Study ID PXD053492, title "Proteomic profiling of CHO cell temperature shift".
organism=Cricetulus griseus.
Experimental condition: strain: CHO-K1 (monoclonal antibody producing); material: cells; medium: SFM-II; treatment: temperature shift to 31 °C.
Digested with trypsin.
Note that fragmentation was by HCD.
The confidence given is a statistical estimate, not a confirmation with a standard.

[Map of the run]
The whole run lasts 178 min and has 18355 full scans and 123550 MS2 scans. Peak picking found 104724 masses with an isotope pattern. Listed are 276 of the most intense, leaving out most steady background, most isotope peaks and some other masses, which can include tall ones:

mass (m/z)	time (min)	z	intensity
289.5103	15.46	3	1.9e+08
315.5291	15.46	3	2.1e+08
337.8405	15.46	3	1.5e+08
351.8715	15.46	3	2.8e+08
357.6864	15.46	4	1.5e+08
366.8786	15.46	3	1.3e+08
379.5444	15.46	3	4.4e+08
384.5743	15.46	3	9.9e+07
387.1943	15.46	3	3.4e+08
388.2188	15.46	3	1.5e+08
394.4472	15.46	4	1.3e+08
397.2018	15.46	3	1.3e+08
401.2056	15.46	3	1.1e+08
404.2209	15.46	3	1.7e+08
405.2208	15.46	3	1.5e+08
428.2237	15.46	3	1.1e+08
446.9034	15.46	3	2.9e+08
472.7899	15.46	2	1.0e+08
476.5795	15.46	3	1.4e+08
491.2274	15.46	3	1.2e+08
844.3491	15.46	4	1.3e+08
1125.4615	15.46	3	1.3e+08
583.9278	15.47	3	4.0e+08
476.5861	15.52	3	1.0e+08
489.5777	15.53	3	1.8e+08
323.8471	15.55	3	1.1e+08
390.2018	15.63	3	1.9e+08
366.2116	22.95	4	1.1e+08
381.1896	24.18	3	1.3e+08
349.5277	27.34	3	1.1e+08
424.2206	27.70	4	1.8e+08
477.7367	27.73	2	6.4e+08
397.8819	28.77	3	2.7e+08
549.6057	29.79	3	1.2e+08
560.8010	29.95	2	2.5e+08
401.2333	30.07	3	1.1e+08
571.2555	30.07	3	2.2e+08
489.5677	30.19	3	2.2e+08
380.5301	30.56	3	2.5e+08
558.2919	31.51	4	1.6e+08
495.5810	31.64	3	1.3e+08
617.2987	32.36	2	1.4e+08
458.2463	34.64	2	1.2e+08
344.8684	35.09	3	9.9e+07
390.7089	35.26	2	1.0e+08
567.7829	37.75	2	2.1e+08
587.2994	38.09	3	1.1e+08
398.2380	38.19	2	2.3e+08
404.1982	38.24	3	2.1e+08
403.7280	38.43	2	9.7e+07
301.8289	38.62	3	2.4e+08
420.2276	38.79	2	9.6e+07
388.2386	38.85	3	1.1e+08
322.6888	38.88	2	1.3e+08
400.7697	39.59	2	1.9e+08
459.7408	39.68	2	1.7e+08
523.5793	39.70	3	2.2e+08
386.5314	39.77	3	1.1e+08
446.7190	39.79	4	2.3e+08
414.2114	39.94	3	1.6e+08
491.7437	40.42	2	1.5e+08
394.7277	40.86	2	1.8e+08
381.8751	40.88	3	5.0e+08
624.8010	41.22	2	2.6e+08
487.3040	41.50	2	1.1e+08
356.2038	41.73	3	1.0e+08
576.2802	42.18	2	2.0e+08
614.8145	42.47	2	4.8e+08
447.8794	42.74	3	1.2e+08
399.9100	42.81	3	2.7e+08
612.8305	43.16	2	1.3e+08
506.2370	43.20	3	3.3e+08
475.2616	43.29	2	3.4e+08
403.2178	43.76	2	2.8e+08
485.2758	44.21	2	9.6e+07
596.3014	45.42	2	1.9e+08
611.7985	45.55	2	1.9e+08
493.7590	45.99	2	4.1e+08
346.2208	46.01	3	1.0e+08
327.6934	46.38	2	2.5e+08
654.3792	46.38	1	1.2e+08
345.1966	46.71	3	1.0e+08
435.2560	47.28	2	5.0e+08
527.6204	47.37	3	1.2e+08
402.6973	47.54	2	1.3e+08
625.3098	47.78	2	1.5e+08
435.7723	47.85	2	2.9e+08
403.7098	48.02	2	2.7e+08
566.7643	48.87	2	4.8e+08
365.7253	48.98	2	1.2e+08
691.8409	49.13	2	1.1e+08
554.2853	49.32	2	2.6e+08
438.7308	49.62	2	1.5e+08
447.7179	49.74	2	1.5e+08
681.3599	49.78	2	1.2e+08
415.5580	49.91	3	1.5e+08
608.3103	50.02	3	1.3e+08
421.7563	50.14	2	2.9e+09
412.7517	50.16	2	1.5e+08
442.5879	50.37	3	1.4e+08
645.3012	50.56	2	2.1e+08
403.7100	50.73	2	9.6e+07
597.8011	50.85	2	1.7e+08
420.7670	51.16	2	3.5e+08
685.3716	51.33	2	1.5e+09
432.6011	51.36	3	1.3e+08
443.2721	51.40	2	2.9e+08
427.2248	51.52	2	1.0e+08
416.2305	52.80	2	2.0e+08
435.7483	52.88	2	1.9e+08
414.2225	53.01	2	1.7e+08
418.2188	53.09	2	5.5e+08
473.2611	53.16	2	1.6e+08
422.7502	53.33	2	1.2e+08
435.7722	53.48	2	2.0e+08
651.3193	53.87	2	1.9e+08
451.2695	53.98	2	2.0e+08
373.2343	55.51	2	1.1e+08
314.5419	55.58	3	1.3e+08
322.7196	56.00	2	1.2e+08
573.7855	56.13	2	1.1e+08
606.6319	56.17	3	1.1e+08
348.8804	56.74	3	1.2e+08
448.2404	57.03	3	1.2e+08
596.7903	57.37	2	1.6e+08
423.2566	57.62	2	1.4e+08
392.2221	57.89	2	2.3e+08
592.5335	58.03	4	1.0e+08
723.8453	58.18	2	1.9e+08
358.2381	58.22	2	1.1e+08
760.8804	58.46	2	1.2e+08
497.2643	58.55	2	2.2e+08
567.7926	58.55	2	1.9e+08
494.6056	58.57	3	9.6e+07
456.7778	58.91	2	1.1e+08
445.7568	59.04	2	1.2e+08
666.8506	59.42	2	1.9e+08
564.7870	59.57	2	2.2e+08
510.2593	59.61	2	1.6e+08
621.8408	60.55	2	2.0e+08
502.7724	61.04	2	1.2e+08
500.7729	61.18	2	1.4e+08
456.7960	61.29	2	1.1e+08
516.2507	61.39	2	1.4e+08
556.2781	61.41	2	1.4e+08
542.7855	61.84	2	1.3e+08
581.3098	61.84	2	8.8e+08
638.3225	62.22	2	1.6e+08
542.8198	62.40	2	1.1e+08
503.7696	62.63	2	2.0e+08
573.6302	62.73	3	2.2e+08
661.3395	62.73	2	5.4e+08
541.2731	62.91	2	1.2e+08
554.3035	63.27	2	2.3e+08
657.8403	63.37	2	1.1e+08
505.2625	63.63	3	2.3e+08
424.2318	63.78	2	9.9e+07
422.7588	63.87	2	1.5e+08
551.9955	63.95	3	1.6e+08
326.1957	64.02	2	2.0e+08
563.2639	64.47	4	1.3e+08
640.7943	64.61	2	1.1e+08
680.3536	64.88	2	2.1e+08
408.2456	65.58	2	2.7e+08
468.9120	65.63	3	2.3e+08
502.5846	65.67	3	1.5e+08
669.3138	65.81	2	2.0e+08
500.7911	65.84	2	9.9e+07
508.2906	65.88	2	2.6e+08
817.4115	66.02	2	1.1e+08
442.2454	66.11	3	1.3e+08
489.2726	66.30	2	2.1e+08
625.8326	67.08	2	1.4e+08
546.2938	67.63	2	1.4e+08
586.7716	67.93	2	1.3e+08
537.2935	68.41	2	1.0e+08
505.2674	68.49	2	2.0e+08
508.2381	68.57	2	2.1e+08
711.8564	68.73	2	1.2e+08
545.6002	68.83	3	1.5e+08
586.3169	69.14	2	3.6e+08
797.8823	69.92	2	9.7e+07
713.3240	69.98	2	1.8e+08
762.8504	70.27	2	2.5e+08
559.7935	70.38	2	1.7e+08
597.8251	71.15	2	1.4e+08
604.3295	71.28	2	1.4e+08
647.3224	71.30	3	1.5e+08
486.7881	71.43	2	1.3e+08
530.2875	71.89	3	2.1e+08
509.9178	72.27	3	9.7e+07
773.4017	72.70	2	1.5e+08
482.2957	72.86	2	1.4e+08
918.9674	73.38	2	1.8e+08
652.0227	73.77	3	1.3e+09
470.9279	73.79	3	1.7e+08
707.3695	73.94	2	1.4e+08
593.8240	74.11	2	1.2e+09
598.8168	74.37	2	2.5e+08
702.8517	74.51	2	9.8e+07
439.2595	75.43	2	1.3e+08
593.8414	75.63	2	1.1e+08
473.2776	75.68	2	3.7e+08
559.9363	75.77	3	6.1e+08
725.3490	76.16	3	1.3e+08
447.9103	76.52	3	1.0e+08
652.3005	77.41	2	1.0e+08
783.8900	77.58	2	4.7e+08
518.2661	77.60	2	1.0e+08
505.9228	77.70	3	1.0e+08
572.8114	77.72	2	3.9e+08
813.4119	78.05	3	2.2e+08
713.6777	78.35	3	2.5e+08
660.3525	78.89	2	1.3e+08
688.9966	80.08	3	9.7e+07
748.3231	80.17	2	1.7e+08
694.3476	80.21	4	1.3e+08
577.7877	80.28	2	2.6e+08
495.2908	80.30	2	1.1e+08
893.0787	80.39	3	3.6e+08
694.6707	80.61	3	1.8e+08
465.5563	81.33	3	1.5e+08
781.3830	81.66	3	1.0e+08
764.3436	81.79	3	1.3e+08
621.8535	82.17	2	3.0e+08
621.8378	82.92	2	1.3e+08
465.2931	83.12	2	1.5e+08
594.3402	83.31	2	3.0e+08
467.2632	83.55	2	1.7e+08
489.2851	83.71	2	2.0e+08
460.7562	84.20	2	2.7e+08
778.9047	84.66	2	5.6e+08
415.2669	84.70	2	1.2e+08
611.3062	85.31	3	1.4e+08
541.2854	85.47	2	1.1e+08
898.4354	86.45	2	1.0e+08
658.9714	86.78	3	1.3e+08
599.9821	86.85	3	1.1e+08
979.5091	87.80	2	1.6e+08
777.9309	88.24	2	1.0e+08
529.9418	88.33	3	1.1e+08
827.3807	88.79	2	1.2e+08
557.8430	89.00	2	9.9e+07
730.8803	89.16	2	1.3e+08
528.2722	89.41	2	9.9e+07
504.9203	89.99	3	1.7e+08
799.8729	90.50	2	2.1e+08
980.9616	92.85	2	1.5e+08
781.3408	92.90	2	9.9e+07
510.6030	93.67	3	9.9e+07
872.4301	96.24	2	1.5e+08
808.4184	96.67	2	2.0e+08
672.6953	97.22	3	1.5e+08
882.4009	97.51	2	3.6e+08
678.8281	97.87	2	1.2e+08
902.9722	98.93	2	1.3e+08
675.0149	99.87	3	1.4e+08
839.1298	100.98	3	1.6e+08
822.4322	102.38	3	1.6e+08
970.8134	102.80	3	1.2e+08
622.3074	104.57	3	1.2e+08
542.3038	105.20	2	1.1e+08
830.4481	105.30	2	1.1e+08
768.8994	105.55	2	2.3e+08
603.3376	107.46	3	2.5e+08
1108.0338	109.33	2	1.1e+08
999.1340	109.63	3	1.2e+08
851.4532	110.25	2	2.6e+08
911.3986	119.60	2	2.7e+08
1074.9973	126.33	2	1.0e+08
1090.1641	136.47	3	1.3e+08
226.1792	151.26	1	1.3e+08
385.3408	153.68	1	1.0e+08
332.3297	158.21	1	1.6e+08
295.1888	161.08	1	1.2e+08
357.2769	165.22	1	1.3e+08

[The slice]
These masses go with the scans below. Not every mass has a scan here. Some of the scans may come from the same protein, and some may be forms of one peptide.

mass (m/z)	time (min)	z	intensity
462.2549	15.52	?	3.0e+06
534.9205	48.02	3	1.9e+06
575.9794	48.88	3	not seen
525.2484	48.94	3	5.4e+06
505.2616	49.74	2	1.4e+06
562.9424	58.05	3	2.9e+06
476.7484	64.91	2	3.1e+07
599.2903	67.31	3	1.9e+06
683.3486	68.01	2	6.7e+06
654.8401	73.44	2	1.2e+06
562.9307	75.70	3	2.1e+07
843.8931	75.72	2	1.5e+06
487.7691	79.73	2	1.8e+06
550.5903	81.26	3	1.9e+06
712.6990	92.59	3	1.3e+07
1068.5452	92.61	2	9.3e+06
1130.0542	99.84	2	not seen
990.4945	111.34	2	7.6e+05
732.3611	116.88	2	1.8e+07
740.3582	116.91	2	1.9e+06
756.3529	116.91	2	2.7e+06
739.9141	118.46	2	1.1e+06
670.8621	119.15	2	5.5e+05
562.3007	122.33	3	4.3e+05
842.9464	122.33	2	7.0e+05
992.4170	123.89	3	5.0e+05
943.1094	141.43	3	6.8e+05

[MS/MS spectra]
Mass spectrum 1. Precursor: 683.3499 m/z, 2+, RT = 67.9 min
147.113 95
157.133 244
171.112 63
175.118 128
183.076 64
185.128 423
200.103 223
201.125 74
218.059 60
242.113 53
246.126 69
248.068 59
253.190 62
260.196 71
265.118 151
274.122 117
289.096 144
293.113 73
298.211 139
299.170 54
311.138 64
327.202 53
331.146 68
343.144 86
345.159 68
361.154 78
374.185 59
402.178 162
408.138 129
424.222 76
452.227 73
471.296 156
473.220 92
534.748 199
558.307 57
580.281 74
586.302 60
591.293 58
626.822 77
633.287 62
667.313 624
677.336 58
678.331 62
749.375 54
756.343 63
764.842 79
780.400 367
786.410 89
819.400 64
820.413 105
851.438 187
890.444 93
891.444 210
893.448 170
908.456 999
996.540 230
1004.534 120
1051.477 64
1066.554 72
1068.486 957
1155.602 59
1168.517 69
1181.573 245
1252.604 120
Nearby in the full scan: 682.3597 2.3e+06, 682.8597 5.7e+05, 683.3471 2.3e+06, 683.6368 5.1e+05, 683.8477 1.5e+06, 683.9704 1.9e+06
Identified fragments: 175.118: y1, 452.227: y3, 580.281: y4, 667.313: y5, 780.400: y6, 851.438: y7, 908.456: y8, 1068.486: y9, 534.748: y9++, 1181.573: y10, 591.293: y10++, 1252.604: y11, 185.128: b2, 298.211: b3, 586.302: b6, 786.410: b8, 890.444: y8-H2O, 157.133: a2, 558.307: a6, 201.125: internal IS, 218.059: internal C(+57.02)G, 246.126: internal IC(+57.02)-CO, 274.122: internal IC(+57.02), 289.096: internal C(+57.02)GA, 345.159: internal AIC(+57.02), 402.178: internal AIC(+57.02)G
Possible sequences:
1) IAIC(+57.02)GAISQYNR (99%)

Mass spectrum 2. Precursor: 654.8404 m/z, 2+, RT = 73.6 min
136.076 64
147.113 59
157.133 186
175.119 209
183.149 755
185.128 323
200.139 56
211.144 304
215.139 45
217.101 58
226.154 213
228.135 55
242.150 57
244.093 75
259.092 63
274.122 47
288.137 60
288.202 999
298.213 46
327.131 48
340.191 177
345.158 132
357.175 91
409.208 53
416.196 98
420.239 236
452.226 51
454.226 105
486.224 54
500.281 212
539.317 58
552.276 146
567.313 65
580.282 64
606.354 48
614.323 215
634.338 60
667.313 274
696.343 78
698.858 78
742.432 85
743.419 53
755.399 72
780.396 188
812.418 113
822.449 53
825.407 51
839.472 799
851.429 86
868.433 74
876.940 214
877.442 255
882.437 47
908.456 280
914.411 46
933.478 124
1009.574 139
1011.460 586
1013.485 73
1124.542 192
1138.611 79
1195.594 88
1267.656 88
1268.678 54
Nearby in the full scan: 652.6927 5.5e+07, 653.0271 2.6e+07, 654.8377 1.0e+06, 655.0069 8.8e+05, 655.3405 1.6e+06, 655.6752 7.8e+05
Compared with scan 1, the neutral mass is about 57.02 Da lighter. Shared peaks include scan 1's b3, y1, y3, y4, y5, y6, y7 and y8. Shifted by that mass: that scan's y9 to 1011.460, y10 to 1124.542, y11 to 1195.594.
Identified fragments: 175.119: y1, 452.226: y3, 580.282: y4, 667.313: y5, 780.396: y6, 851.429: y7, 908.456: y8, 1011.460: y9, 1124.542: y10, 1195.594: y11, 185.128: b2, 298.213: b3, 157.133: a2, 242.150: internal GAI, 274.122: internal ICG, 288.137: internal AIC, 345.158: internal AICG, 136.076: imm(Y)
Possible sequences:
1) IAICGAISQYNR (99%)

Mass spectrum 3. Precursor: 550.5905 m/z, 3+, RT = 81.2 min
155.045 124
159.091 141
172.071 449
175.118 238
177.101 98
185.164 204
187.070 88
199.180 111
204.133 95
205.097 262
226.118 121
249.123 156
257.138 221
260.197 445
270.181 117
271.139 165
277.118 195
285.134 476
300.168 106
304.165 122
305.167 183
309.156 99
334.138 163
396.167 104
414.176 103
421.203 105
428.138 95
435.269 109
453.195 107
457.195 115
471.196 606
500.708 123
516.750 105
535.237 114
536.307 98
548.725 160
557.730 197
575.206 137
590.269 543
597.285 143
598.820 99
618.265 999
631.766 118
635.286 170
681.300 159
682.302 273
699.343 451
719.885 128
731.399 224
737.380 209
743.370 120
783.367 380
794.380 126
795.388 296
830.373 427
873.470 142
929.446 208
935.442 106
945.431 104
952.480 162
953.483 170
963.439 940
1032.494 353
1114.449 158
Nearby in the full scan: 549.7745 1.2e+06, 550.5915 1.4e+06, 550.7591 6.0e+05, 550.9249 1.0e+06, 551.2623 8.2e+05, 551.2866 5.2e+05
Identified fragments: 260.197: y2, 536.307: y4, 737.380: y6, 935.442: y8, 1032.494: y9, 516.750: y9++, 285.134: b2, 414.176: b3, 471.196: b4, 618.265: b5, 457.195: b8++, 500.708: b9++, 1114.449: b10, 557.730: b10++, 396.167: b3-H2O, 548.725: b10-H2O++, 257.138: a2, 590.269: a5, 334.138: internal FEG
Possible sequences:
1) HFEGFPT(-18.01)DSNFELK (45%)
2) HFEGFPTD(-18.01)SNFELK (40%)
Localization is not certain.

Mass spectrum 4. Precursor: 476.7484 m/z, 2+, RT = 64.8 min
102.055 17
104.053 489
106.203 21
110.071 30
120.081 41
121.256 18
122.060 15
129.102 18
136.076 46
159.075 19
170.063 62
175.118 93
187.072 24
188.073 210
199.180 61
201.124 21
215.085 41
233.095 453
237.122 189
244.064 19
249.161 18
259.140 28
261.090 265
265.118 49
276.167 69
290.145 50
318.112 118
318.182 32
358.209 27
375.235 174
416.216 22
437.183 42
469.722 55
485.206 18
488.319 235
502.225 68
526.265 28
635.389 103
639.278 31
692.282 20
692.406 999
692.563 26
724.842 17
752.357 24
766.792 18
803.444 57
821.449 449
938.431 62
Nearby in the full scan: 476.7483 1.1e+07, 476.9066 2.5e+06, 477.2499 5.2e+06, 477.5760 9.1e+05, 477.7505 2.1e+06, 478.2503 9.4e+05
Identified fragments: 175.118: y1, 276.167: y2, 375.235: y3, 488.319: y4, 635.389: y5, 692.406: y6, 821.449: y7, 261.090: b2, 318.112: b3, 259.140: y2-NH3, 358.209: y3-NH3, 803.444: y7-H2O, 233.095: a2, 159.075: internal EG-CO, 187.072: internal EG, 201.124: internal VT, 318.182: internal GFI, 102.055: imm(E), 104.053: imm(M), 120.081: imm(F)
Possible sequences:
1) MEGFIVTR (99%)

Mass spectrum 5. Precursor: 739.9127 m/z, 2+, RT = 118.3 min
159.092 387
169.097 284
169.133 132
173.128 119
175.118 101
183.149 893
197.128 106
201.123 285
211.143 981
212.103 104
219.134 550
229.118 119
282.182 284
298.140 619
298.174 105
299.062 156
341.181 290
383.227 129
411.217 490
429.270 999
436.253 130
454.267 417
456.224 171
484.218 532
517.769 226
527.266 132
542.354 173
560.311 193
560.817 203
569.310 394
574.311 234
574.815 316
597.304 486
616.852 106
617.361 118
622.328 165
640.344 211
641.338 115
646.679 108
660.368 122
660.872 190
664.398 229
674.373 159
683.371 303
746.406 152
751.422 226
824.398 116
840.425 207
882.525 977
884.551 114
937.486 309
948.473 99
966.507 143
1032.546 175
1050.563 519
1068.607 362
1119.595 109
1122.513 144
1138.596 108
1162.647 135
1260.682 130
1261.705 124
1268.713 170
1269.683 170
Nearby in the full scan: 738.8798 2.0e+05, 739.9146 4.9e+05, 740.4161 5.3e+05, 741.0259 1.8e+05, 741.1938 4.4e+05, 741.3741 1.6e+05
Identified fragments: 219.134: y2, 429.270: y4, 542.354: y5, 882.525: y8, 1068.607: y9, 683.371: y12++, 211.143: b2, 282.182: b3, 411.217: b4, 597.304: b5, 937.486: b8, 1050.563: b9, 574.311: b10++, 1260.682: b11, 674.373: b12++, 201.123: y2-H2O, 1032.546: b9-H2O, 183.149: a2, 383.227: a4, 569.310: a5, 169.097: internal PA, 298.140: internal PAE, 298.174: internal PLS, 341.181: internal PDK, 454.267: internal PDKL, 484.218: internal PAEW, 664.398: internal PDKLPL, 159.092: imm(W), 574.815: b10++ isotope
Possible sequences:
1) LPAEWPDKLPLSL (99%)

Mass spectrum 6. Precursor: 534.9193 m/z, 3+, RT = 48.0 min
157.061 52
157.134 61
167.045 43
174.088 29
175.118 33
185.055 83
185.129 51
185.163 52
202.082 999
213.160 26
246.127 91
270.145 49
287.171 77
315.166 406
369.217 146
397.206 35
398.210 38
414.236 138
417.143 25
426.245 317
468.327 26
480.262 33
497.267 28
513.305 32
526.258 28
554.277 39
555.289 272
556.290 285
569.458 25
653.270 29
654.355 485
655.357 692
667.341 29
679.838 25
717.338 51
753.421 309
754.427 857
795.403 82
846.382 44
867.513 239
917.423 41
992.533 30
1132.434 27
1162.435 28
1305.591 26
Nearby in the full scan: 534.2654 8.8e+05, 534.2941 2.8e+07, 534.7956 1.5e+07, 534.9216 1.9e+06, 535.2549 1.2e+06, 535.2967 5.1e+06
Identified fragments: 175.118: y1, 497.267: y4, 554.277: y5, 717.338: y6, 846.382: y7, 917.423: y8, 653.270: y12++, 185.129: b2, 157.134: a2
Possible sequences:
1) IALDSDAAEYGGHQR (90%)

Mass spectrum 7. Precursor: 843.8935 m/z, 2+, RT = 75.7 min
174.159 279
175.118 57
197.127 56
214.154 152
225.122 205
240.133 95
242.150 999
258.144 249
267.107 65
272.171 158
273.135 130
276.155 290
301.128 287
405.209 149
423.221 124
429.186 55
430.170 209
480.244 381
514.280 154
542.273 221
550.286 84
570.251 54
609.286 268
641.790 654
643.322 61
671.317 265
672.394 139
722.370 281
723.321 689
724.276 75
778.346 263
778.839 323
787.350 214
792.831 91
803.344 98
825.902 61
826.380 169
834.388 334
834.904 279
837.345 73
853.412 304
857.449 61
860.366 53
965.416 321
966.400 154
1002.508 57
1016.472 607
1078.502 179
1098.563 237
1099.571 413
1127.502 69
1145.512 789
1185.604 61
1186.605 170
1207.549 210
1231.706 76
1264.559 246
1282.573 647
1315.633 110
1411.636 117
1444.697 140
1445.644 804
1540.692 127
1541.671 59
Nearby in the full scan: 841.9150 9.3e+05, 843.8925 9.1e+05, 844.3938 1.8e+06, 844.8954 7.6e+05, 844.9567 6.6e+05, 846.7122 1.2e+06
Identified fragments: 276.155: y2, 423.221: y3, 480.244: y4, 609.286: y5, 722.370: y6, 853.412: y7, 1016.472: y8, 1145.512: y9, 1282.573: y10, 641.790: y10++, 1445.644: y11, 723.321: y11++, 787.350: y12++, 242.150: b2, 405.209: b3, 542.273: b4, 671.317: b5, 965.416: b7, 1078.502: b8, 1207.549: b9, 1264.559: b10, 1411.636: b11, 1540.692: b12, 258.144: y2-H2O, 1127.502: y9-H2O, 778.346: y12-H2O++, 778.839: y12-NH3++, 225.122: b2-NH3, 214.154: a2, 514.280: a4, 643.322: a5, 267.107: internal HE, 273.135: internal YH-CO, 301.128: internal YH, 429.186: internal QYH, 430.170: internal YHE
Possible sequences:
1) IQYHEYMLEGFEK (99%)

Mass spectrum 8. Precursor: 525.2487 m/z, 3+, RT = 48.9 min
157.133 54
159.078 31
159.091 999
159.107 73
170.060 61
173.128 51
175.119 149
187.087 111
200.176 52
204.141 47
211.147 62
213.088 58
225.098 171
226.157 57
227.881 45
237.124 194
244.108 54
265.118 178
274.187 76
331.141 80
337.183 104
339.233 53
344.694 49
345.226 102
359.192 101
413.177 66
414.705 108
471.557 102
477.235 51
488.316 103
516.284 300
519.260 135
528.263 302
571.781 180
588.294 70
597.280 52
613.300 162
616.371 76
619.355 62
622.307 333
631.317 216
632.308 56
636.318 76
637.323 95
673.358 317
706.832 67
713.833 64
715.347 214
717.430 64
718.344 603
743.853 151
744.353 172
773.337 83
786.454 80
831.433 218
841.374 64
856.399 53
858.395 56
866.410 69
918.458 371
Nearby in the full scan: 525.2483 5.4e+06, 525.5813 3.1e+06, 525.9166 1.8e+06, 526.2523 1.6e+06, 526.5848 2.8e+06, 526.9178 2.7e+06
Identified fragments: 175.119: y1, 345.226: y3, 516.284: y5, 631.317: y6, 718.344: y7, 831.433: y8, 918.458: y9, 528.263: y10++, 571.781: y11++, 622.307: y12++, 715.347: y13++, 477.235: y13+++, 743.853: y14++, 331.141: b3, 856.399: b8, 613.300: y6-H2O, 519.260: y10-H2O++, 706.832: y13-NH3++, 225.098: internal SH, 244.108: internal GW, 413.177: internal TSHS, 159.091: imm(W), 744.353: y14++ isotope
Possible sequences:
1) SGWTSHSISDGNGLR (99%)

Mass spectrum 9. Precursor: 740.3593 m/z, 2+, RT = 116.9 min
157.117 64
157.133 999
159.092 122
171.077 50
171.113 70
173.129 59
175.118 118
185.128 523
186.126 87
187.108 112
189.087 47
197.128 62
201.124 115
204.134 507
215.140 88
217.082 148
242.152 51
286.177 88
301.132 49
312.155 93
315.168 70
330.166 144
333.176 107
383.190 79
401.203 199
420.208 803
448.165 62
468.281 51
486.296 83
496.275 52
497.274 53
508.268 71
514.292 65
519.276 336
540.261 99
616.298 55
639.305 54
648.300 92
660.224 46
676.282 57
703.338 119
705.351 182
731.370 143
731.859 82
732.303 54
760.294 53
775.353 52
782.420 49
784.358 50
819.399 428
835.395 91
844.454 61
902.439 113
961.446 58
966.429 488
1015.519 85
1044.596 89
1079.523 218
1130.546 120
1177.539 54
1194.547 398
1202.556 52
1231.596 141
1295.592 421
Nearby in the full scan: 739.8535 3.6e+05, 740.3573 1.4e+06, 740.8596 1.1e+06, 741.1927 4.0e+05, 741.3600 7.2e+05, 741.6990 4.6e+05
Identified fragments: 204.134: y2, 333.176: y3, 420.208: y4, 519.276: y5, 705.351: y6, 819.399: y7, 966.429: y8, 1079.523: y9, 540.261: y9++, 1194.547: y10, 1295.592: y11, 648.300: y11++, 185.128: b2, 286.177: b3, 401.203: b4, 514.292: b5, 961.446: b8, 187.108: y2-NH3, 315.168: y3-H2O, 902.439: y8-CH4SO, 1015.519: y9-CH4SO, 1130.546: y10-CH4SO, 1231.596: y11-CH4SO, 616.298: y11-CH4SO++, 383.190: b4-H2O, 496.275: b5-H2O, 157.133: a2, 189.087: internal TD-CO, 197.128: internal LT-H2O, 215.140: internal LT, 217.082: internal TD, 312.155: internal LTD-H2O, 330.166: internal LTD, 448.165: internal M(+15.99)NW, 159.092: imm(W)
Possible sequences:
1) ALTDLM(+15.99)NWVSEGK (99%)

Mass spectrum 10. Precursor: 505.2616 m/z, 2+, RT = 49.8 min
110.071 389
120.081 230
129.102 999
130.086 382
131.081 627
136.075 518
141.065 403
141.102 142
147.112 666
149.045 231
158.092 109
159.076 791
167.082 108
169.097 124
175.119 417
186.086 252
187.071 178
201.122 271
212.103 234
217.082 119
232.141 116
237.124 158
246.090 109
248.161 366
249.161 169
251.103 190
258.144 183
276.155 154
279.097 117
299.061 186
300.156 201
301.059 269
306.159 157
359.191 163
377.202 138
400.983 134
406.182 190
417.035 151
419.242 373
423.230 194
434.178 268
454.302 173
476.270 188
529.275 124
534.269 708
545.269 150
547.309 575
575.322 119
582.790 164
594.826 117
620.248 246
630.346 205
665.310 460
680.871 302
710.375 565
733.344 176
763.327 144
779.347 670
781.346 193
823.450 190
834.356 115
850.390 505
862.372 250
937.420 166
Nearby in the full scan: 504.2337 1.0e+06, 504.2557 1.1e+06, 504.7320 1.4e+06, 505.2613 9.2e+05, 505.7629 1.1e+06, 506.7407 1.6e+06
Identified fragments: 147.112: y1, 248.161: y2, 377.202: y3, 476.270: y4, 547.309: y5, 710.375: y6, 823.450: y7, 187.071: b2, 300.156: b3, 129.102: y1-H2O, 130.086: y1-NH3, 359.191: y3-H2O, 159.076: a2, 136.075: imm(Y)
Possible sequences:
1) ADLYAVETK (99%)
Apparently also in the isolation window: ASANMDLMR, charge 2, m/z 504.73; its peaks: 175.119: y1, 306.159: y2, 419.242: y3, 534.269: y4, 665.310: y5, 850.390: y7, 937.420: y8

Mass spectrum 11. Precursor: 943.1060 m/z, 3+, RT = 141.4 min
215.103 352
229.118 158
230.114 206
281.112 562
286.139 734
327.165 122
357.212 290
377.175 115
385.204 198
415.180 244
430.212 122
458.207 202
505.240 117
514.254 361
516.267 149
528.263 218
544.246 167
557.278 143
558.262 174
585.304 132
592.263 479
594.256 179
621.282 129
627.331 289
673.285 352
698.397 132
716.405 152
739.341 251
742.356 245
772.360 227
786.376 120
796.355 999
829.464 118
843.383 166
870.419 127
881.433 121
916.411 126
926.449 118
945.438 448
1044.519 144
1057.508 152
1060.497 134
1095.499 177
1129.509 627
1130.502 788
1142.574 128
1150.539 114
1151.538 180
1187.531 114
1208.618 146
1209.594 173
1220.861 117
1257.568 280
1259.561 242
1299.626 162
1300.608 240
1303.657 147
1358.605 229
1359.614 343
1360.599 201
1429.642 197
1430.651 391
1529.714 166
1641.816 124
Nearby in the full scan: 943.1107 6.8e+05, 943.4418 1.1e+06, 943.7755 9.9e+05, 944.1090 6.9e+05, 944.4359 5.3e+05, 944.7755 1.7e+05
Identified fragments: 377.175: y3, 505.240: y4, 592.263: y5, 739.341: y6, 796.355: y7, 1129.509: y9, 1257.568: y10, 1358.605: y11, 1429.642: y12, 215.103: b2, 286.139: b3, 385.204: b4, 514.254: b5, 627.331: b6, 742.356: b7, 926.449: b9, 1057.508: b10, 1299.626: b12, 357.212: a4, 415.180: internal DAVE, 558.262: internal PSMLE, 1130.502: y9 isotope, 1359.614: y11 isotope
Possible sequences:
1) VDAVEIDPSMLEVATQWFGFSQSDR (99%)

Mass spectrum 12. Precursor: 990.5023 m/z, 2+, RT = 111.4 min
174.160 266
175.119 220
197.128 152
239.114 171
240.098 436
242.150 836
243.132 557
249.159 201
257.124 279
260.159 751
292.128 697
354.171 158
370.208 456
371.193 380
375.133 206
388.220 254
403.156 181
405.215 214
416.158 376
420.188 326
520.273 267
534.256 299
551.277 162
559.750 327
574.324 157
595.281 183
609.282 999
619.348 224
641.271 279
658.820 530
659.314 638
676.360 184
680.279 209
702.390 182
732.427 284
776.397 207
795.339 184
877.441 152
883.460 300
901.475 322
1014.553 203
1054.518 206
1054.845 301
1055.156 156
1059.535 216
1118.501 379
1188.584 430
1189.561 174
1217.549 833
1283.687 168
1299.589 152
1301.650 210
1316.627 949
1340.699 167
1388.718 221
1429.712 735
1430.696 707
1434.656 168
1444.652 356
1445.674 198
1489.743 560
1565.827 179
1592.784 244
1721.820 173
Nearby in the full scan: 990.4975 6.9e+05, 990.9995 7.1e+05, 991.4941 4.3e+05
Identified fragments: 260.159: y2, 388.220: y3, 551.277: y4, 416.158: b4, 641.271: b6, 795.339: b8, 1118.501: b11, 1217.549: b12, 1316.627: b13, 1429.712: b14, 1592.784: b15, 242.150: y2-H2O, 243.132: y2-NH3, 370.208: y3-H2O, 371.193: y3-NH3, 534.256: y4-NH3, 680.279: b7-H2O, 1299.589: b13-NH3, 1189.561: a12, 405.215: internal IYQ, 420.188: internal YQQ, 520.273: internal PPPEV, 619.348: internal PPPEVV
Possible sequences:
1) TGPC(+57.02)PQGPPPEVVIYQQL (90%)

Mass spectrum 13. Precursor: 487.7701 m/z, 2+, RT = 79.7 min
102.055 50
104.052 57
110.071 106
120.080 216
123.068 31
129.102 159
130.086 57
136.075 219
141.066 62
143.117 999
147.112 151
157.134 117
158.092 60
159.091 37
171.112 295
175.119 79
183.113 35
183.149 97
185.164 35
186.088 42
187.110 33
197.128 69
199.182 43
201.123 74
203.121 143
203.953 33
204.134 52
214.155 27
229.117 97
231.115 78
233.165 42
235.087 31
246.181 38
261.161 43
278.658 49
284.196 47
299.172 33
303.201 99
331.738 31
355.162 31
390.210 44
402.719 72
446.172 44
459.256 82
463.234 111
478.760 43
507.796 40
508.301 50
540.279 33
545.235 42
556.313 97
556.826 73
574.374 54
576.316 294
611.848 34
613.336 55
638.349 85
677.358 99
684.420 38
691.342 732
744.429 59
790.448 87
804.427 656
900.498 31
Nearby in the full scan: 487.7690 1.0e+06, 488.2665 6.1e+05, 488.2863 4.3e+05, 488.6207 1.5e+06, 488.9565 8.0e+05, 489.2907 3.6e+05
Identified fragments: 147.112: y1, 246.181: y2, 303.201: y3, 463.234: y4, 576.316: y5, 691.342: y6, 804.427: y7, 402.719: y7++, 459.256: y8++, 171.112: b2, 284.196: b3, 129.102: y1-H2O, 130.086: y1-NH3, 143.117: a2, 478.760: precursor-H2O++, 201.123: internal LD-CO, 229.117: internal LD, 446.172: internal DIC(+57.02)G
Possible sequences:
1) GLLDIC(+57.02)GVK (99%)

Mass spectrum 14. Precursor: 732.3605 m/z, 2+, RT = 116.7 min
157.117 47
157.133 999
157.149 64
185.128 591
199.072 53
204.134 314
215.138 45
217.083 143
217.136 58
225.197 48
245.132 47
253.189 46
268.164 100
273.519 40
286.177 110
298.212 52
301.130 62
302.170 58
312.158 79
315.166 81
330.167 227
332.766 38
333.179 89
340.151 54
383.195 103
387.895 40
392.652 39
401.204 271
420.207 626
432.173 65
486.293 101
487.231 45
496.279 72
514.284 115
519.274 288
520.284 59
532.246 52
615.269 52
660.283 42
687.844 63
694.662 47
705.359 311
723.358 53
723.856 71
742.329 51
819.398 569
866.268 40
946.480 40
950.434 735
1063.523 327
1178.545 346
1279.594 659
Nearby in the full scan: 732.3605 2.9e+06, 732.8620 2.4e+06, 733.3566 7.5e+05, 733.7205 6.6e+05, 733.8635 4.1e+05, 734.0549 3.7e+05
Compared with scan 9, this peptide measures about 16.00 Da lighter. The peaks in common include that scan's b4, b5, y2, y3, y4, y5, y6 and y7. Moved by the same mass: that scan's y8 to 950.434, y9 to 1063.523, y10 to 1178.545, y11 to 1279.594.
Identified fragments: 204.134: y2, 333.179: y3, 420.207: y4, 519.274: y5, 705.359: y6, 819.398: y7, 950.434: y8, 1063.523: y9, 1178.545: y10, 1279.594: y11, 185.128: b2, 286.177: b3, 401.204: b4, 514.284: b5, 315.166: y3-H2O, 687.844: y12-H2O++, 268.164: b3-H2O, 383.195: b4-H2O, 496.279: b5-H2O, 157.133: a2, 486.293: a5, 723.358: precursor-H2O++, 723.856: precursor-NH3++, 199.072: internal TD-H2O, 215.138: internal LT, 217.083: internal TD, 217.136: internal LM-CO, 245.132: internal LM, 301.130: internal NW, 330.167: internal LTD, 487.231: internal NWVS
Possible sequences:
1) ALTDLMNWVSEGK (99%)

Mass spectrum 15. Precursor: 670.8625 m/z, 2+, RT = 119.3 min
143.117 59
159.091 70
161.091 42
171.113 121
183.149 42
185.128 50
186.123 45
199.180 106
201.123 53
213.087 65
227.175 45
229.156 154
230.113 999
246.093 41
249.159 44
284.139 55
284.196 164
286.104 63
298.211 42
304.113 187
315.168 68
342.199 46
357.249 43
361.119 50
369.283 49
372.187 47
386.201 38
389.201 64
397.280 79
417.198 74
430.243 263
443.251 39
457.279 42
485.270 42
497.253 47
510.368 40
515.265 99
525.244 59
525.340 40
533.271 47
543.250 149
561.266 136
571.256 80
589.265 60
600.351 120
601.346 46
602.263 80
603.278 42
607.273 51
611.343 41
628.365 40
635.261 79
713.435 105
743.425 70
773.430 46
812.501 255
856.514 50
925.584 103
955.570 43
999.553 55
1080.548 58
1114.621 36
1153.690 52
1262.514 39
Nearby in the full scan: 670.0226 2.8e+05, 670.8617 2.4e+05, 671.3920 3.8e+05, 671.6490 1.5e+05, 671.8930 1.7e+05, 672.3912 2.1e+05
Identified fragments: 230.113: y2, 589.265: y5, 171.113: b2, 284.196: b3, 397.280: b4, 510.368: b5, 213.087: y2-NH3, 571.256: y5-H2O, 143.117: a2, 369.283: a4, 298.211: internal ALI, 361.119: internal NMD
Possible sequences:
1) VALILQNMDLPN (99%)
Apparently also in the isolation window: TSDLIVLGLPWK, charge 2, m/z 671.39; its peaks: 304.113: b3, 417.198: b4, 430.243: y3, 600.351: y5, 713.435: y6, 812.501: y7, 925.584: y8, 1153.690: y10

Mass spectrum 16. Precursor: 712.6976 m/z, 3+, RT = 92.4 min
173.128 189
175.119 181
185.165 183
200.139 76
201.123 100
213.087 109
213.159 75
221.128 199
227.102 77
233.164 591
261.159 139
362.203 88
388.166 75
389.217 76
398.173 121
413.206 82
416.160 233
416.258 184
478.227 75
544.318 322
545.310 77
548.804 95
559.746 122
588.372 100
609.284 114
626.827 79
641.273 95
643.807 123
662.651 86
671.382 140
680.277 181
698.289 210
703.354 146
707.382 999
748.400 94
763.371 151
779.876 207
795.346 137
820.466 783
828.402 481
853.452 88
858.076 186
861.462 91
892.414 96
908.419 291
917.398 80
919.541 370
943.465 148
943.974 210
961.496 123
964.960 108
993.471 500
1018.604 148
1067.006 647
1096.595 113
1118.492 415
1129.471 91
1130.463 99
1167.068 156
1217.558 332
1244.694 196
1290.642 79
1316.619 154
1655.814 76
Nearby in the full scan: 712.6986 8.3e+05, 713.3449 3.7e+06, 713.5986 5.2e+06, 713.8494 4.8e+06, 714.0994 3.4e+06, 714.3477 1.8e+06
Compared with scan 12, the neutral mass is about 156.08 Da heavier. The peaks in common include scan 12's b4, b6, b8, b11, b12 and b13.
Identified fragments: 175.119: y1, 416.258: y3, 544.318: y4, 707.382: y5, 820.466: y6, 919.541: y7, 1018.604: y8, 1244.694: y10, 671.382: y11++, 416.160: b4, 641.273: b6, 698.289: b7, 795.346: b8, 1118.492: b11, 1217.558: b12, 1316.619: b13, 680.277: b7-H2O, 388.166: a4, 185.165: internal VI-CO, 213.159: internal VI, 227.102: internal PE
Possible sequences:
1) TGPC(+57.02)PQGPPPEVVIYQQLR (99%)

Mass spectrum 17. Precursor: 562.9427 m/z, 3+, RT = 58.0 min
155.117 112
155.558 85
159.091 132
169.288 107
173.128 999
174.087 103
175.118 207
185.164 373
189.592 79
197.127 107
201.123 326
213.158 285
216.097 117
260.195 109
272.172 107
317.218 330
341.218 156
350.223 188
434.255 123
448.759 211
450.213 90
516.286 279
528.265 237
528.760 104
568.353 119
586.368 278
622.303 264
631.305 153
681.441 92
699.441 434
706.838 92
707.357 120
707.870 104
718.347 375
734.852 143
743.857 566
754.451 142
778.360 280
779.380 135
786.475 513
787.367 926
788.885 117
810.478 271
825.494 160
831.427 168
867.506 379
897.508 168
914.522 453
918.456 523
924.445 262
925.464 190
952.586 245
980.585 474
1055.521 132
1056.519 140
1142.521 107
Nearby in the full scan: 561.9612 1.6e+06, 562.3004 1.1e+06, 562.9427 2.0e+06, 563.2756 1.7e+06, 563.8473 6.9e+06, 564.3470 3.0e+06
Compared with scan 8, the neutral mass is about 113.08 Da heavier. Shared peaks include scan 8's y5, y6, y7, y8, y9, y10++, y12++ and y14++.
Identified fragments: 175.118: y1, 516.286: y5, 631.305: y6, 718.347: y7, 831.427: y8, 918.456: y9, 1055.521: y10, 528.265: y10++, 622.303: y12++, 743.857: y14++, 787.367: y15++, 201.123: b2, 1056.519: b10, 528.760: b10++, 706.838: y13-NH3++, 734.852: y14-H2O++, 778.360: y15-H2O++, 173.128: a2, 159.091: imm(W)
Possible sequences:
1) LSGWTSHSISDGNGLR (99%)

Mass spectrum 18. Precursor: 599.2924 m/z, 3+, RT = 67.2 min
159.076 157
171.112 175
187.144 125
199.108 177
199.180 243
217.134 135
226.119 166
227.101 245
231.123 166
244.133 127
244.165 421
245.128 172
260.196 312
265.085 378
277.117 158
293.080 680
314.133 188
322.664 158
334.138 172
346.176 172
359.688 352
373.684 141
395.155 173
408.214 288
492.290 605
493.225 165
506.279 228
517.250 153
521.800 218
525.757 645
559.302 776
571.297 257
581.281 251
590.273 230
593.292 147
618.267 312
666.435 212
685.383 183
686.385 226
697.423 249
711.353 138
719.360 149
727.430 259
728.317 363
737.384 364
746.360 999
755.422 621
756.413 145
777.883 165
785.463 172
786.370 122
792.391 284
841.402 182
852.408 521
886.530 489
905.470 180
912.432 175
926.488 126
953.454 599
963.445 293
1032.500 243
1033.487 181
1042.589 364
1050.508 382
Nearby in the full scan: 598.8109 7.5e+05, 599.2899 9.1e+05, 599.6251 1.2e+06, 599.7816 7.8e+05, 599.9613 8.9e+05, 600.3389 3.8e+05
Identified fragments: 260.196: y2, 737.384: y6, 852.408: y7, 953.454: y8, 1050.508: y9, 525.757: y9++, 746.360: b6, 373.684: b6++, 1032.500: y9-H2O, 1033.487: y9-NH3, 581.281: b5-H2O, 593.292: precursor-H2O+++, 314.133: internal PTD, 334.138: internal FEG, 346.176: internal FPT
Possible sequences:
1) KHFEGFPTDSNFELK (90%)

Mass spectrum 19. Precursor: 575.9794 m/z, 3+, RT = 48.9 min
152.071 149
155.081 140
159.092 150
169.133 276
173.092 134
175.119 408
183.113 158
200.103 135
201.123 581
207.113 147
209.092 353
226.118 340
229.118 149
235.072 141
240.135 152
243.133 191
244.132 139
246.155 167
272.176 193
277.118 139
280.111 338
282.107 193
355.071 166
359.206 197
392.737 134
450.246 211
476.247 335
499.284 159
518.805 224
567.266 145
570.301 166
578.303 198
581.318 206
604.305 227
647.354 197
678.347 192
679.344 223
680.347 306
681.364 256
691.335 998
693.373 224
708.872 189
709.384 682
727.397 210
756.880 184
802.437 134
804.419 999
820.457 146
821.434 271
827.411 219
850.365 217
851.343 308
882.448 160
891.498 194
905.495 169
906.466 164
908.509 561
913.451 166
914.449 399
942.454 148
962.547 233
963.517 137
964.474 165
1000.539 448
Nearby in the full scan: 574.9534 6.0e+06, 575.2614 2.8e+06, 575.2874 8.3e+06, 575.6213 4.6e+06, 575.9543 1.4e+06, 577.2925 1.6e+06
Identified fragments: 175.119: y1, 359.206: y3, 392.737: y7++, 450.246: y12+++, 942.454: b8, 570.301: precursor-NH3+++
Possible sequences:
1) YTLHVVDNPTVKPSR (60%)

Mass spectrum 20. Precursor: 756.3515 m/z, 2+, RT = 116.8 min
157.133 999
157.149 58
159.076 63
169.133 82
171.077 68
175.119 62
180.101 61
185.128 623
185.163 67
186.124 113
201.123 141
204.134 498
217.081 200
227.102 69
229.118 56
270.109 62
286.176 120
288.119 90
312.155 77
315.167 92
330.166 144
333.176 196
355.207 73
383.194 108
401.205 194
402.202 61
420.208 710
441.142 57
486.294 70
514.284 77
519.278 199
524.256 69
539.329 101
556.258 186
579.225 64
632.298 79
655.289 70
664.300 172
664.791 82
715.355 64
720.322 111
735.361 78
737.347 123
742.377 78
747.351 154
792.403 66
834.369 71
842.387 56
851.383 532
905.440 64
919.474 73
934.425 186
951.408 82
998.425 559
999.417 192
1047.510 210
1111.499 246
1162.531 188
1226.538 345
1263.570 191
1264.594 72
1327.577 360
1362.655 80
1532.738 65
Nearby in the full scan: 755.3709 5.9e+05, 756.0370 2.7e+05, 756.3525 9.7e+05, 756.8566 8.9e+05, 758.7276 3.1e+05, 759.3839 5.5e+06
Compared with scan 9, the neutral mass is about 31.98 Da heavier. The peaks in common include that scan's b2, b3, b4, b5, y2, y3, y4 and y5. Moved by the same mass, divided by the ion's charge: scan 9's y6 to 737.347, y7 to 851.383, y8 to 998.425, y9 to 1111.499, y9++ to 556.258.
Identified fragments: 204.134: y2, 333.176: y3, 420.208: y4, 519.278: y5, 737.347: y6, 851.383: y7, 998.425: y8, 1111.499: y9, 556.258: y9++, 1226.538: y10, 1327.577: y11, 664.300: y11++, 185.128: b2, 286.176: b3, 401.205: b4, 514.284: b5, 186.124: y2-H2O, 315.167: y3-H2O, 402.202: y4-H2O, 720.322: y6-NH3, 834.369: y7-NH3, 934.425: y8-CH4SO, 1047.510: y9-CH4SO, 524.256: y9-CH4SO++, 1162.531: y10-CH4SO, 632.298: y11-CH4SO++, 655.289: y11-H2O++, 383.194: b4-H2O, 157.133: a2, 486.294: a5, 747.351: precursor-H2O++, 201.123: internal DL-CO, 217.081: internal TD, 229.118: internal DL, 312.155: internal LTD-H2O, 330.166: internal LTD, 579.225: internal M(+15.99)NW(+31.99)V
Possible sequences:
1) ALTDLM(+15.99)NW(+31.99)VSEGK (90%)

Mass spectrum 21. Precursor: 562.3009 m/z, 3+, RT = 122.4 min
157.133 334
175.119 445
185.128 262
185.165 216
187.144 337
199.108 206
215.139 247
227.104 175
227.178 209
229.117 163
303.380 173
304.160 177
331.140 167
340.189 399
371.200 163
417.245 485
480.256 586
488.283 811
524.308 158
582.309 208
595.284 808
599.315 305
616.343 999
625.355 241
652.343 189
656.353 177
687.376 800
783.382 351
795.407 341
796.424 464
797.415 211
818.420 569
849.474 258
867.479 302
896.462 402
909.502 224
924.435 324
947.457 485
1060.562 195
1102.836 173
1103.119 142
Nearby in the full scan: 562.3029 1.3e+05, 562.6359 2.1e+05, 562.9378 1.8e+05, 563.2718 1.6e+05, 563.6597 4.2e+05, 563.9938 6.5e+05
Identified fragments: 175.119: y1, 304.160: y2, 417.245: y3, 488.283: y4, 616.343: y5, 687.376: y6, 818.420: y7, 947.457: y8, 185.128: b2, 625.355: b6, 867.479: b8, 599.315: y5-NH3, 849.474: b8-H2O, 157.133: a2, 199.108: internal TP, 227.104: internal PE, 331.140: internal MAQ, 340.189: internal PEL, 582.309: internal PELLE
Possible sequences:
1) LATPELLEMAQALER (99%)

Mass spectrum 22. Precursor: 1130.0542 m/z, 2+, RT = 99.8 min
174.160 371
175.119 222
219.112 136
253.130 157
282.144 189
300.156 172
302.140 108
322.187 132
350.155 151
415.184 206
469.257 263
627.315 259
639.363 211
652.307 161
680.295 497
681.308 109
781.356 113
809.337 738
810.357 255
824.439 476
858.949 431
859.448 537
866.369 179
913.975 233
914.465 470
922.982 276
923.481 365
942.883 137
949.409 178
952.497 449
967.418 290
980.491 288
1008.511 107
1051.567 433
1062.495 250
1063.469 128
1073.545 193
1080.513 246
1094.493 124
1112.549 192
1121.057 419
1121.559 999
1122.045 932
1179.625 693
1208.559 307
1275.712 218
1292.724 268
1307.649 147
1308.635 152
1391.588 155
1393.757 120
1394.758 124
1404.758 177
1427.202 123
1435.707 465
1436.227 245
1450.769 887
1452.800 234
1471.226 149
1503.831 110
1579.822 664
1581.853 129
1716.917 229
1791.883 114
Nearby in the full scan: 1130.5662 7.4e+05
Identified fragments: 175.119: y1, 322.187: y2, 469.257: y3, 639.363: y5, 824.439: y7, 952.497: y8, 1051.567: y9, 1179.625: y10, 1292.724: y11, 1393.757: y12, 1450.769: y13, 1579.822: y14, 858.949: y15++, 922.982: y16++, 980.491: y17++, 1073.545: y19++, 300.156: b3, 415.184: b4, 680.295: b6, 809.337: b7, 866.369: b8, 967.418: b9, 1080.513: b10, 1208.559: b11, 1435.707: b13, 913.975: y16-H2O++, 914.465: y16-NH3++, 282.144: b3-H2O, 949.409: b9-H2O, 1062.495: b10-H2O, 1063.469: b10-NH3, 652.307: a6, 1121.057: precursor-H2O++, 1121.559: precursor-NH3++, 859.448: y15++ isotope, 923.481: y16++ isotope, 1394.758: y12 isotope
Possible sequences:
1) (+42.01)-ASVDQHEGTIQVQGQGLFFR (99%)

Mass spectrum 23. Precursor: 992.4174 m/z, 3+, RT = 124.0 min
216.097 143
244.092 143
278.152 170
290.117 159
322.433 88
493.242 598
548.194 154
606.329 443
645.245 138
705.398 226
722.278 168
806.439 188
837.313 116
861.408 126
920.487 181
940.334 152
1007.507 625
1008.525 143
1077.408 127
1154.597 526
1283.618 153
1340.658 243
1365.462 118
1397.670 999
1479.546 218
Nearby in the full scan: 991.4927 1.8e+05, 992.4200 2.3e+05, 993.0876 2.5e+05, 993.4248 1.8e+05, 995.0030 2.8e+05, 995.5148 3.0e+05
Identified fragments: 278.152: y2, 493.242: y4, 606.329: y5, 705.398: y6, 806.439: y7, 920.487: y8, 1007.507: y9, 1154.597: y10, 1283.618: y11, 1340.658: y12, 1397.670: y13, 290.117: b3, 722.278: b7, 837.313: b8, 940.334: b9, 1365.462: b12, 1479.546: b13, 216.097: internal NT, 244.092: internal GGE
Possible sequences:
1) MASPDGYDCYFDNVGGEFSNTVISQMK (99%)

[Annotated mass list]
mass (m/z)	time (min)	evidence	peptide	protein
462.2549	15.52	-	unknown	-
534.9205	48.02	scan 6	IALDSDAAEYGGHQR	Gbe1
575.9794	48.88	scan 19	YTLHVVDNPTVKPSR (uncertain)	Mettl13, if the peptide is right
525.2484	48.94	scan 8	SGWTSHSISDGNGLR	Ptgr1
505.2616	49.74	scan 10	ADLYAVETK	Nit2
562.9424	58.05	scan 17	LSGWTSHSISDGNGLR	Ptgr1
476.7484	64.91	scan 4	MEGFIVTR	Ptgr1
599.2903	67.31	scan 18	KHFEGFPTDSNFELK	Ptgr1
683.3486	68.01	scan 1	IAIC(+57.02)GAISQYNR	Ptgr1
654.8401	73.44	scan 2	IAICGAISQYNR	Ptgr1
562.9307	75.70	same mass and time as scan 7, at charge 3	IQYHEYMLEGFEK	Ptgr1
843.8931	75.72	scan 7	IQYHEYMLEGFEK	Ptgr1
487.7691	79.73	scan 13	GLLDIC(+57.02)GVK	Ptgr1
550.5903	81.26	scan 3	HFEGFPT(-18.01)DSNFELK (site uncertain)	Ptgr1
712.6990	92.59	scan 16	TGPC(+57.02)PQGPPPEVVIYQQLR	Ptgr1
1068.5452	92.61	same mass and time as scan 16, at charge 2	TGPC(+57.02)PQGPPPEVVIYQQLR	Ptgr1
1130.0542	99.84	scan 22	(+42.01)-ASVDQHEGTIQVQGQGLFFR	Abhd14b
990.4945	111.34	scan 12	TGPC(+57.02)PQGPPPEVVIYQQL	Ptgr1
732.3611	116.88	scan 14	ALTDLMNWVSEGK	Ptgr1
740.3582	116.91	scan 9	ALTDLM(+15.99)NWVSEGK	Ptgr1
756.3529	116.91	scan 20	ALTDLM(+15.99)NW(+31.99)VSEGK	Ptgr1
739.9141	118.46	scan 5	LPAEWPDKLPLSL	Ptgr1
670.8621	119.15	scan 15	VALILQNMDLPN	Gbe1
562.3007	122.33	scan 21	LATPELLEMAQALER	Mettl13
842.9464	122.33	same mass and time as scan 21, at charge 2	LATPELLEMAQALER	Mettl13
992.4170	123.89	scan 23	MASPDGYDCYFDNVGGEFSNTVISQMK	Ptgr1
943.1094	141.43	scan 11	VDAVEIDPSMLEVATQWFGFSQSDR	Mettl13

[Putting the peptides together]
- Scans 1, 2, 3, 4, 5, 7, 8, 9, 12, 13, 14, 16, 17, 18, 20 and 23: 13 peptides of Prostaglandin reductase 1 (Ptgr1, A0A8C2LI73). These scans cover residues 11-25, 88-103, 105-117, 132-140, 205-231, 236-274 and 283-308 of its 329 residues.
- Scans 6 and 15: 2 peptides of 1,4-alpha-glucan-branching enzyme (Gbe1, A0A8C2N4G8). These scans cover residues 644-658 and 687-698 of its 698 residues.
- Scans 11 and 21: 2 peptides of eEF1A lysine and N-terminal methyltransferase (Mettl13, G3GZJ7). These scans cover residues 521-545 and 660-674 of its 699 residues. Scan 19 may belong here too.